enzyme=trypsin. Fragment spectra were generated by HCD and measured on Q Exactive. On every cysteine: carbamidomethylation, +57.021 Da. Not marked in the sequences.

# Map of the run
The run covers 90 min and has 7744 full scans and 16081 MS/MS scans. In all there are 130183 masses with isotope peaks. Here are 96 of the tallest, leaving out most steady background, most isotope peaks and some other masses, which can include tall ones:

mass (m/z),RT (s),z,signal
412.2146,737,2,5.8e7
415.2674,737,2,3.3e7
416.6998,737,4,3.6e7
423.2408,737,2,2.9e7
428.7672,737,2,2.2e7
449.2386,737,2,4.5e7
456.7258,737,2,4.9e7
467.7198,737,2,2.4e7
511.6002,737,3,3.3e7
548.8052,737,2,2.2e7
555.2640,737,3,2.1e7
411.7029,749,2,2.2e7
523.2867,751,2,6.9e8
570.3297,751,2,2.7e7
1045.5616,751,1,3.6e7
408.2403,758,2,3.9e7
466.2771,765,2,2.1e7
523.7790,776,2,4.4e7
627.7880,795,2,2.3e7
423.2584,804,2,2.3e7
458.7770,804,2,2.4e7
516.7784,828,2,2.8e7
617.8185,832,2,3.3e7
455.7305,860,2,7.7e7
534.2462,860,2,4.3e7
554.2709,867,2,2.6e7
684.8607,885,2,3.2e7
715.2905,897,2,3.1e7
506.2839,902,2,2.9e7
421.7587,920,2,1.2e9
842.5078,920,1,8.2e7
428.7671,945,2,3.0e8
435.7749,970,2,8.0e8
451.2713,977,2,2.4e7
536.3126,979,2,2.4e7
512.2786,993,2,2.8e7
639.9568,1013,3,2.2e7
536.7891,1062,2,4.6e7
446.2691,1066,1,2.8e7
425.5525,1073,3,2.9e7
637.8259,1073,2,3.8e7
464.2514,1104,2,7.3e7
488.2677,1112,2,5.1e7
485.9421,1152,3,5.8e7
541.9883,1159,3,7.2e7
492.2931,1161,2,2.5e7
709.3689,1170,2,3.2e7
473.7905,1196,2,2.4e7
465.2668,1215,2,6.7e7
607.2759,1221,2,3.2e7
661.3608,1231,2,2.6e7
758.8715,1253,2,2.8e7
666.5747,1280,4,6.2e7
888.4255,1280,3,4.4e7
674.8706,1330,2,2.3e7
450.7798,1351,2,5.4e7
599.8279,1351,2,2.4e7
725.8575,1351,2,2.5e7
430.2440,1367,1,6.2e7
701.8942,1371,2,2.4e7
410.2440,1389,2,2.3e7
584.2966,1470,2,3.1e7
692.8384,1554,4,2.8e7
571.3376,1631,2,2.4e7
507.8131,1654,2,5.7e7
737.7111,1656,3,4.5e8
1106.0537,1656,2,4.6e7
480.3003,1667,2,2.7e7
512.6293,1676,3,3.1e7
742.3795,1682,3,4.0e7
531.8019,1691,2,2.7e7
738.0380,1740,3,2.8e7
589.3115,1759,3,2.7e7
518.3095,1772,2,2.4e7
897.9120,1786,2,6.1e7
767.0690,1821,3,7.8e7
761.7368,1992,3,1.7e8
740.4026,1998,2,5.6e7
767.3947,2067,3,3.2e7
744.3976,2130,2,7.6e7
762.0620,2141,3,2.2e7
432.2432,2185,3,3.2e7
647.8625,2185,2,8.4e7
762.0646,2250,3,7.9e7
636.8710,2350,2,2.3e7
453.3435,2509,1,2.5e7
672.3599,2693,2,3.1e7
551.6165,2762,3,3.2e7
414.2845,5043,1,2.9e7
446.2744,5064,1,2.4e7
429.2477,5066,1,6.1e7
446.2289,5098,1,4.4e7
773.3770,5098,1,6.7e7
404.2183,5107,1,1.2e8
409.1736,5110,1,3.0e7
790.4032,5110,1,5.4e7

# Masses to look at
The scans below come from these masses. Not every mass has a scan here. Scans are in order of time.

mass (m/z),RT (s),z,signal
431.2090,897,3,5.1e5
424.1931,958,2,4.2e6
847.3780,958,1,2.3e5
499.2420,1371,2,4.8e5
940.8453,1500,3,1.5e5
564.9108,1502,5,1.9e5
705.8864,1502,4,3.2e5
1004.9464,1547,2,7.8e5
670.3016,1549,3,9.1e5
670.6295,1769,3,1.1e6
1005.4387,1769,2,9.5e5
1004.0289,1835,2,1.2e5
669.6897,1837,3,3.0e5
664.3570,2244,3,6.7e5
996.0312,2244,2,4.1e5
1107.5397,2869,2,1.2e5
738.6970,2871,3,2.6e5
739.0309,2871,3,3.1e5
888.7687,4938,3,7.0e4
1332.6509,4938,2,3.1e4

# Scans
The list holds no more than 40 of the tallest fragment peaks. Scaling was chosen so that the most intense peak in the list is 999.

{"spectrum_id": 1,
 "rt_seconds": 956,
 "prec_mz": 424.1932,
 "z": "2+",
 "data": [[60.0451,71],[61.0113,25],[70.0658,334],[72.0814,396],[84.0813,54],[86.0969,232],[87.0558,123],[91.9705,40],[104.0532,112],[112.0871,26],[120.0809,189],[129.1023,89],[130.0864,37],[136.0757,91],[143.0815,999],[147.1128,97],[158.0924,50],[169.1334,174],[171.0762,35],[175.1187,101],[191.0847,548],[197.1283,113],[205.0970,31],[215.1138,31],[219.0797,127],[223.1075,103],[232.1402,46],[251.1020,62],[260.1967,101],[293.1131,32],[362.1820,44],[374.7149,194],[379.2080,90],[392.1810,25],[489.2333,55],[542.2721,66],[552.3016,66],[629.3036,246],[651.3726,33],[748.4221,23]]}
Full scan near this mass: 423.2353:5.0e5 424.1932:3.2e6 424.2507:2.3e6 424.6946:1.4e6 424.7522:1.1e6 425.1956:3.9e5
Peptide matches:
#1 SMSYFGR, 99%
Annotated peaks:
  60.05 a1+
  104.05 imm. M
  112.09 imm. R-NH3
  120.08 imm. F
  136.08 imm. Y
  158.09 y1-NH3+
  175.12 y1+
  191.08 a2+
  215.11 y2-NH3+
  219.08 b2+
  232.14 y2+
  362.18 y3-NH3+
  379.21 y3+
  542.27 y4+
  629.30 y5+

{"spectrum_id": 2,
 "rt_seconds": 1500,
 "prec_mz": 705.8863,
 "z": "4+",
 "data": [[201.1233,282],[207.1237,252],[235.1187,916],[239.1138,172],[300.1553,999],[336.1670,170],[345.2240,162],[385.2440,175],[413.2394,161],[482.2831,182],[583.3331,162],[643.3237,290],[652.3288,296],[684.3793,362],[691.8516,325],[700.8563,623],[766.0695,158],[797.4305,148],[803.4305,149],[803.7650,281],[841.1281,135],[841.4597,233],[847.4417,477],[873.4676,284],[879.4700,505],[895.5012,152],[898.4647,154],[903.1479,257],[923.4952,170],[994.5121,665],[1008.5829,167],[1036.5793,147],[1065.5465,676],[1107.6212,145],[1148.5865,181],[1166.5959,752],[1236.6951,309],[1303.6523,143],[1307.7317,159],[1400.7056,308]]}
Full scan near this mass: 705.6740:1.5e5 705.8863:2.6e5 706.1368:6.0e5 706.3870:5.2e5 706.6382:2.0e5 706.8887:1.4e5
Peptide matches:
#1 LADLIDRPNVLVTPHTAFYTTHAVR, 99%
Annotated peaks:
  201.12 internal VT
  207.12 internal PH-CO
  235.12 internal PH
  239.11 internal HT
  300.16 b3+
  336.17 internal TPH
  345.22 y3+
  385.24 a4+
  413.24 b4+
  482.28 y4+
  583.33 y5+
  643.32 y11-H2O++
  652.33 y11++
  684.38 y6+
  691.85 y12-H2O++
  700.86 y12++
  803.43 y21+++
  803.77 y21+++ M+1
  841.13 y22+++
  841.46 y22+++ M+1
  847.44 y7+
  879.47 y23+++
  903.15 y24+++
  994.51 y8+
  1065.55 y9+
  1107.62 b10+
  1148.59 y10-H2O+
  1166.60 y10+
  1303.65 y11+
  1400.71 y12+

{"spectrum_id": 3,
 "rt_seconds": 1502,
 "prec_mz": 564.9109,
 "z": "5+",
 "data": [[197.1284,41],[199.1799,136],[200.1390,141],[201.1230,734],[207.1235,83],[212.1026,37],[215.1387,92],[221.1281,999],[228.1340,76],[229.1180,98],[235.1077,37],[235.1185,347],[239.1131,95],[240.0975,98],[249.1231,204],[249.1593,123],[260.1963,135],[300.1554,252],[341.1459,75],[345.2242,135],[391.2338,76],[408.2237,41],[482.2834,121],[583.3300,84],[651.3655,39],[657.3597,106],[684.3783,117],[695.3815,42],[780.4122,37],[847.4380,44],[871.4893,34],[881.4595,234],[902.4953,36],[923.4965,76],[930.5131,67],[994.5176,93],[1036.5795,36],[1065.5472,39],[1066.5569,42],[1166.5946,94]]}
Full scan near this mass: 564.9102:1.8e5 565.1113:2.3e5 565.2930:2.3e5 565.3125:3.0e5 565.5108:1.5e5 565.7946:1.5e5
The same neutral mass as scan 2, in a different charge state and at about the same time. Shared peaks include that scan's y3+, y4+, y5+, y6+, y7+, y8+, y9+ and y10+.
Peptide matches:
#1 LADLIDRPNVLVTPHTAFYTTHAVR, 90%
Annotated peaks:
  300.16 b3+
  345.22 y3+
  482.28 y4+
  583.33 y5+
  684.38 y6+
  780.41 b21+++
  847.44 y7+
  994.52 y8+
  1065.55 y9+
  1066.56 y9+ M+1
  1166.59 y10+

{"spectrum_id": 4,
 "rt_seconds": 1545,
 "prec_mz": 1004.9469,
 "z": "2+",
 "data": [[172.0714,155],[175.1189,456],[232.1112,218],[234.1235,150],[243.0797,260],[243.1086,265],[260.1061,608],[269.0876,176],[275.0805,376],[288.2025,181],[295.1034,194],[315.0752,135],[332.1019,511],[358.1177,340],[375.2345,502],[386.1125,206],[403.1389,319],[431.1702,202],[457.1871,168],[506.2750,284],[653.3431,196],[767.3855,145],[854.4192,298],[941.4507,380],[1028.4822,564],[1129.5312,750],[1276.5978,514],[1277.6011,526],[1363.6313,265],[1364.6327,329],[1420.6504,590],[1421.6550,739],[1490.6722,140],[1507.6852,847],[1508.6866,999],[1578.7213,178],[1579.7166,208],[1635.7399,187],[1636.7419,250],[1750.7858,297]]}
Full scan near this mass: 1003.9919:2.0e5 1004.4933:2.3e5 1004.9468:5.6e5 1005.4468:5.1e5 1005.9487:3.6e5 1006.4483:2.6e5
Peptide matches:
#1 VCNGASGSFTSSSNFMSIR, 99%
Annotated peaks:
  172.07 internal NG
  175.12 y1+
  232.11 a2+
  243.11 internal NGA
  260.11 b2+
  275.08 internal CN
  288.20 y2+
  332.10 internal CNG
  375.23 y3+
  403.14 internal CNGA
  431.17 b4+
  506.28 y4+
  653.34 y5+
  767.39 y6+
  854.42 y7+
  941.45 y8+
  1028.48 y9+
  1129.53 y10+
  1276.60 y11+
  1277.60 y11+ M+1
  1363.63 y12+
  1364.63 y12+ M+1
  1420.65 y13+
  1421.66 y13+ M+1
  1507.69 y14+
  1508.69 y14+ M+1
  1578.72 y15+
  1579.72 y15+ M+1
  1635.74 y16+
  1636.74 y16+ M+1

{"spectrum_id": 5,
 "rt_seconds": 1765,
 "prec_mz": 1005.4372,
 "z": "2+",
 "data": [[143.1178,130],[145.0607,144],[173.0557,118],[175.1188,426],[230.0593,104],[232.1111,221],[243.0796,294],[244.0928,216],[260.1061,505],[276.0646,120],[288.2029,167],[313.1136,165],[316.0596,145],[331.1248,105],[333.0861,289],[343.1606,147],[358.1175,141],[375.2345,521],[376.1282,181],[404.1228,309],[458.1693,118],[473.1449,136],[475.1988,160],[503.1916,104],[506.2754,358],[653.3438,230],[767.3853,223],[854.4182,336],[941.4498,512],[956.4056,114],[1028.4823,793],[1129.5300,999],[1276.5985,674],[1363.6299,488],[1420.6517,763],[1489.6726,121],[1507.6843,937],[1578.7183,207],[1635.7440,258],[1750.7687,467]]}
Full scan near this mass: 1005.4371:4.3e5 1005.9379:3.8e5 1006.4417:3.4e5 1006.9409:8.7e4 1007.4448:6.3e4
Relative to scan 4, the neutral mass is about 0.98 Da heavier. The peaks in common include scan 4's y9+, y10+, y11+, y12+, y13+, y14+, y15+ and y16+.
Peptide matches:
#1 VCN[Deamidated]GASGSFTSSSNFMSIR, 99%
Annotated peaks:
  145.06 internal SG
  173.06 internal N[Deamidated]G
  175.12 y1+
  232.11 a2+
  244.09 internal N[Deamidated]GA
  260.11 b2+
  276.06 internal CN[Deamidated]
  288.20 y2+
  331.12 internal N[Deamidated]GAS
  333.09 internal CN[Deamidated]G
  375.23 y3+
  404.12 internal CN[Deamidated]GA
  475.20 a5+
  503.19 b5+
  506.28 y4+
  653.34 y5+
  767.39 y6+
  854.42 y7+
  941.45 y8+
  1028.48 y9+
  1129.53 y10+
  1276.60 y11+
  1363.63 y12+
  1420.65 y13+
  1489.67 y14-H2O+
  1507.68 y14+
  1578.72 y15+
  1635.74 y16+
  1750.77 y17+

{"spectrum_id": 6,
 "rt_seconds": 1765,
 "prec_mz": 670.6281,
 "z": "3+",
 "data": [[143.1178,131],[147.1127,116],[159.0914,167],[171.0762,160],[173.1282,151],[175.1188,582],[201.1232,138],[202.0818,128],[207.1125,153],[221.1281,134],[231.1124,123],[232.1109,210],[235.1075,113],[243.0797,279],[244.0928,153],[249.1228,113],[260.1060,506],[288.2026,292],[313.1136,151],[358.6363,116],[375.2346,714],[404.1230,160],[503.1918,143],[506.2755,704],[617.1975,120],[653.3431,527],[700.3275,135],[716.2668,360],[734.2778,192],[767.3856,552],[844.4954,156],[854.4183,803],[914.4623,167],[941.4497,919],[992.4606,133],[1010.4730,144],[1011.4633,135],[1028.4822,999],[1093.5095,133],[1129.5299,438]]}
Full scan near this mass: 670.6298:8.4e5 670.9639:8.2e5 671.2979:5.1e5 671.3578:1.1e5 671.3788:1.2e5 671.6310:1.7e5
The same neutral mass as scan 5, in a different charge state and at about the same time. Shared peaks include that scan's y3+, y4+, y5+, y6+, y7+, y8+, y9+ and y10+.
Peptide matches:
#1 VCN[Deamidated]GASGSFTSSSNFMSIR, 95%
Annotated peaks:
  173.13 internal SI-CO
  175.12 y1+
  201.12 internal SI
  202.08 internal SN
  207.11 internal SF-CO
  221.13 internal FT-CO
  231.11 internal FT-H2O
  232.11 a2+
  235.11 internal SF
  244.09 internal N[Deamidated]GA
  249.12 internal FT
  260.11 b2+
  288.20 y2+
  375.23 y3+
  404.12 internal CN[Deamidated]GA
  503.19 b5+
  506.28 y4+
  653.34 y5+
  716.27 b8-H2O+
  734.28 b8+
  767.39 y6+
  854.42 y7+
  941.45 y8+
  1010.47 y9-H2O+
  1011.46 y9-NH3+
  1028.48 y9+
  1129.53 y10+

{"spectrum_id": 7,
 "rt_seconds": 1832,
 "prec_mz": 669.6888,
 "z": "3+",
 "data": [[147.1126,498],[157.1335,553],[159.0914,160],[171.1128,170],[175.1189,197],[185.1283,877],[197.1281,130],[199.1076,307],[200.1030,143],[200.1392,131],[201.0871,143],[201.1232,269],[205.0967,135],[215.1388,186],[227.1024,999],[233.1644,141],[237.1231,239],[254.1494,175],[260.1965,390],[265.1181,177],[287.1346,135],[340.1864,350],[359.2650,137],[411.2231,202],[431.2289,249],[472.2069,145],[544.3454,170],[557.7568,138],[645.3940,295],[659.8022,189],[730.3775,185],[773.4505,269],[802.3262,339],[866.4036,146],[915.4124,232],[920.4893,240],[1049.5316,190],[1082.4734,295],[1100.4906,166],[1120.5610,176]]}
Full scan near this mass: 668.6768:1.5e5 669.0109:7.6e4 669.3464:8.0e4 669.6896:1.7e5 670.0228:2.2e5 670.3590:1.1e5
Peptide matches:
#1 LAVTYPEIAEM[Oxidation]QTNAVIK, 99%
Annotated peaks:
  147.11 y1+
  157.13 a2+
  185.13 b2+
  260.20 y2+
  287.13 internal TNA
  340.19 internal PEI
  359.27 y3+
  411.22 internal PEIA
  544.35 y5+
  645.39 y6+
  730.38 y13++
  773.45 y7+
  920.49 y8+
  1049.53 y9+
  1120.56 y10+

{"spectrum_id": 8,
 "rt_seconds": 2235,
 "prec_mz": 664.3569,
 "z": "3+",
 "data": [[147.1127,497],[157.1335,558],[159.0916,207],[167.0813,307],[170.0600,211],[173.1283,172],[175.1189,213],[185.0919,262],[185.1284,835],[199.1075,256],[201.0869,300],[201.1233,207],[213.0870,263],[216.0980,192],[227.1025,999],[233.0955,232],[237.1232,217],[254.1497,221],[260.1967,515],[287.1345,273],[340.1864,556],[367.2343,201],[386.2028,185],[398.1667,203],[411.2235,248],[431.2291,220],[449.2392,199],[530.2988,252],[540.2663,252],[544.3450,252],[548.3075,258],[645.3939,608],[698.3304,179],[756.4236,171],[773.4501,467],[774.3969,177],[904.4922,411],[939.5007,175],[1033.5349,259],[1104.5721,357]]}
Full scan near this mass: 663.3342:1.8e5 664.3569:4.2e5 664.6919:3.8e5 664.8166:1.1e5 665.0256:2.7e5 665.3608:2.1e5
Against scan 7, this peptide measures about 16.00 Da lighter. The peaks in common include scan 7's b2+, y1+, y2+, y5+, y6+ and y7+. Shifted by that mass: that scan's y8+ to 904.49, y9+ to 1033.53, y10+ to 1104.57.
Peptide matches:
#1 LAVTYPEIAEMQTNAVIK, 99%
Annotated peaks:
  147.11 y1+
  157.13 a2+
  173.13 internal VT-CO
  185.13 b2+
  199.11 internal PE-CO
  201.09 internal AE
  201.12 internal VT
  216.10 internal TN
  227.10 internal PE
  260.20 y2+
  287.13 internal TNA
  340.19 internal PEI
  367.23 b4-H2O+
  386.20 internal TNAV
  411.22 internal PEIA
  530.30 b5-H2O+
  540.27 internal PEIAE
  544.35 y5+
  548.31 b5+
  645.39 y6+
  756.42 y7-NH3+
  773.45 y7+
  774.40 b7+
  904.49 y8+
  1033.53 y9+
  1104.57 y10+

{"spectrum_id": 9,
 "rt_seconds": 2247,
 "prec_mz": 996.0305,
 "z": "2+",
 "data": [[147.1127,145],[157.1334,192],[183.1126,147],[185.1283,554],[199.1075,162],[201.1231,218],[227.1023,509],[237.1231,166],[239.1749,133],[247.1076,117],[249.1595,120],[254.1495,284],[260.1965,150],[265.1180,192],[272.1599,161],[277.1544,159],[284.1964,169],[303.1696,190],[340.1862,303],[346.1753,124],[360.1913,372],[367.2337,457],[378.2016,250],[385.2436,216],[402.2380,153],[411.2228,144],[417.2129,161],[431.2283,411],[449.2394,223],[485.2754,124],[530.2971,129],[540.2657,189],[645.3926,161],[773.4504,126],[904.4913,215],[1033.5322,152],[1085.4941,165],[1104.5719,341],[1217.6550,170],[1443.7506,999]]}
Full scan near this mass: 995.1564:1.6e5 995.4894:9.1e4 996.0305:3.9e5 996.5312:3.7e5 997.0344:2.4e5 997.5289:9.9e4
The same neutral mass as scan 8, at another charge and at about the same time. Recurring here: that scan's b2+, y1+, y2+, y6+, y7+, y8+, y9+ and y10+.
Peptide matches:
#1 LAVTYPEIAEMQTNAVIK, 99%
Annotated peaks:
  147.11 y1+
  157.13 a2+
  183.11 internal VT-H2O
  185.13 b2+
  199.11 internal PE-CO
  201.12 internal VT
  227.10 internal PE
  237.12 internal TY-CO
  247.11 internal TY-H2O
  254.15 internal AVT-H2O
  260.20 y2+
  265.12 internal TY
  272.16 internal AVT
  284.20 b3+
  340.19 internal PEI
  367.23 b4-H2O+
  385.24 b4+
  411.22 internal PEIA
  530.30 b5-H2O+
  540.27 internal PEIAE
  645.39 y6+
  773.45 y7+
  904.49 y8+
  1033.53 y9+
  1104.57 y10+
  1217.66 y11+
  1443.75 y13+

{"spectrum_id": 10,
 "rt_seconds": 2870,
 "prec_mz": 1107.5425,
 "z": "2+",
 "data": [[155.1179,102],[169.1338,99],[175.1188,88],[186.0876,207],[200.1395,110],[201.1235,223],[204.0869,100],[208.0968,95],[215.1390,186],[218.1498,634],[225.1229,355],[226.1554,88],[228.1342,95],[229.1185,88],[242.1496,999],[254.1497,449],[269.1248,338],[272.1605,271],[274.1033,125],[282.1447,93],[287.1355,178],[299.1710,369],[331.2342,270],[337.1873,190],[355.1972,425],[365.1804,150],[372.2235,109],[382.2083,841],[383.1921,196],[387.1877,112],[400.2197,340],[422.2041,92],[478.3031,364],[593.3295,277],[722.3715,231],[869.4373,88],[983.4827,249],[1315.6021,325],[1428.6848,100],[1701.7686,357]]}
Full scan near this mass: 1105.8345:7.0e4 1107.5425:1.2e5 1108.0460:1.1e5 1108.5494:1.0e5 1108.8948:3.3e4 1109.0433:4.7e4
Peptide matches:
#1 LQGTIGTDINSMNFEDFIAK, 99%
Annotated peaks:
  186.09 internal QG
  200.14 y2-H2O+
  201.12 y2-NH3+
  215.14 internal TI
  218.15 y2+
  225.12 b2-NH3+
  228.13 internal IN
  229.12 internal DI
  242.15 b2+
  254.15 internal GTI-H2O
  269.12 internal QGT-H2O
  272.16 internal GTI
  274.10 internal GTD
  282.14 b3-NH3+
  287.14 internal QGT
  299.17 b3+
  331.23 y3+
  372.22 a4+
  382.21 b4-H2O+
  383.19 b4-NH3+
  387.19 internal IGTD
  400.22 b4+
  478.30 y4+
  593.33 y5+
  722.37 y6+
  869.44 y7+
  983.48 y8+
  1315.60 y11+
  1428.68 y12+
  1701.77 y15+

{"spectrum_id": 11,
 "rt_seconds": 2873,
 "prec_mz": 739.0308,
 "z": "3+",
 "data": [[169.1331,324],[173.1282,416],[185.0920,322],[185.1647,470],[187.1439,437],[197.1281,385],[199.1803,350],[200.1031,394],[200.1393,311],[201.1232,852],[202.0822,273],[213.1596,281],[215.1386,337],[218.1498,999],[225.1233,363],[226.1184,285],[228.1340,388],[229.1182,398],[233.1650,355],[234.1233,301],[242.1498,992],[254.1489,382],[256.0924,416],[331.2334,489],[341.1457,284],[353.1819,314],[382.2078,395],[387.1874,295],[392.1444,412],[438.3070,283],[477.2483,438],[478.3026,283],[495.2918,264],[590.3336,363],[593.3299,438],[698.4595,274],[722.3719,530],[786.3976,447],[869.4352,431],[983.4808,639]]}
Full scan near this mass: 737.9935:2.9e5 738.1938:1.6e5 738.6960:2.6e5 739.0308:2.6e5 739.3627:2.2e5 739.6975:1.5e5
Peptide matches:
#1 LQGTIGTDINSMNFEDFIAK with an M+1 precursor, 85%
Annotated peaks:
  187.14 internal TI-CO
  197.13 internal TI-H2O
  200.14 y2-H2O+
  201.12 y2-NH3+
  202.08 internal NS
  215.14 internal TI
  218.15 y2+
  225.12 b2-NH3+
  228.13 internal IN
  229.12 internal DI
  242.15 b2+
  331.23 y3+
  382.21 b4-H2O+
  387.19 internal IGTD
  392.14 internal FED
  478.30 y4+
  495.29 b5-H2O+
  593.33 y5+
  722.37 y6+
  786.40 b8+
  869.44 y7+
  983.48 y8+

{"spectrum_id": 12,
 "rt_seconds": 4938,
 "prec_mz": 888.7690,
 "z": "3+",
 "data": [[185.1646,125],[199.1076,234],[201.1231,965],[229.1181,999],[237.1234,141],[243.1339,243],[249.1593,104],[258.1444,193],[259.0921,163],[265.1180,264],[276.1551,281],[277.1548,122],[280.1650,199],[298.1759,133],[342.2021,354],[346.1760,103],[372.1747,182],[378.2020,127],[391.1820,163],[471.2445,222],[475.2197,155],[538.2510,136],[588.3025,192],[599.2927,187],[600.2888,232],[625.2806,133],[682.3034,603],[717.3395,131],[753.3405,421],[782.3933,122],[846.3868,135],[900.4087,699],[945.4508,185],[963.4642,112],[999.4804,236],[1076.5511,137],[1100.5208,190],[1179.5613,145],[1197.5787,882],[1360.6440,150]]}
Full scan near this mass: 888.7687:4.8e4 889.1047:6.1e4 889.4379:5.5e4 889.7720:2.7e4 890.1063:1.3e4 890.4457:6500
Peptide matches:
#1 DLLEEVTYLVEYPTVFAGSFDEK, 99%
Annotated peaks:
  199.11 internal PT
  201.12 a2+
  229.12 b2+
  237.12 internal TY-CO
  243.13 internal LE
  249.16 internal YL-CO
  258.14 y2-H2O+
  259.09 internal EE
  265.12 internal TY
  276.16 y2+
  277.15 internal YL
  280.17 internal PTV-H2O
  298.18 internal PTV
  342.20 b3+
  372.17 internal LEE
  378.20 internal TYL
  391.18 y3+
  471.24 b4+
  538.25 y4+
  599.29 y11++
  600.29 b5+
  625.28 y5+
  682.30 y6+
  753.34 y7+
  782.39 b7-H2O+
  900.41 y8+
  945.45 b8-H2O+
  963.46 b8+
  999.48 y9+
  1076.55 b9+
  1100.52 y10+
  1179.56 y11-H2O+
  1197.58 y11+
  1360.64 y12+

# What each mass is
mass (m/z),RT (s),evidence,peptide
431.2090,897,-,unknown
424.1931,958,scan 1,SMSYFGR
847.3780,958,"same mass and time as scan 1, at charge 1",SMSYFGR
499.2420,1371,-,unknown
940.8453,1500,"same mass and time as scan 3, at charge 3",LADLIDRPNVLVTPHTAFYTTHAVR
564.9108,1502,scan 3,LADLIDRPNVLVTPHTAFYTTHAVR
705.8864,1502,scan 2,LADLIDRPNVLVTPHTAFYTTHAVR
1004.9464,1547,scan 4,VCNGASGSFTSSSNFMSIR
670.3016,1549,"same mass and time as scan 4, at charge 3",VCNGASGSFTSSSNFMSIR
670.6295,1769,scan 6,VCN[Deamidated]GASGSFTSSSNFMSIR
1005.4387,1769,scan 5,VCN[Deamidated]GASGSFTSSSNFMSIR
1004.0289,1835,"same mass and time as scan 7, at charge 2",LAVTYPEIAEM[Oxidation]QTNAVIK
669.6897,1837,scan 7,LAVTYPEIAEM[Oxidation]QTNAVIK
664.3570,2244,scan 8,LAVTYPEIAEMQTNAVIK
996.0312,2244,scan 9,LAVTYPEIAEMQTNAVIK
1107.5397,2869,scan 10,LQGTIGTDINSMNFEDFIAK
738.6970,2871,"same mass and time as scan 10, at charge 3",LQGTIGTDINSMNFEDFIAK
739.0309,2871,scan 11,LQGTIGTDINSMNFEDFIAK with an M+1 precursor
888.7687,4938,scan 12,DLLEEVTYLVEYPTVFAGSFDEK
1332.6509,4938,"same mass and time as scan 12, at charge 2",DLLEEVTYLVEYPTVFAGSFDEK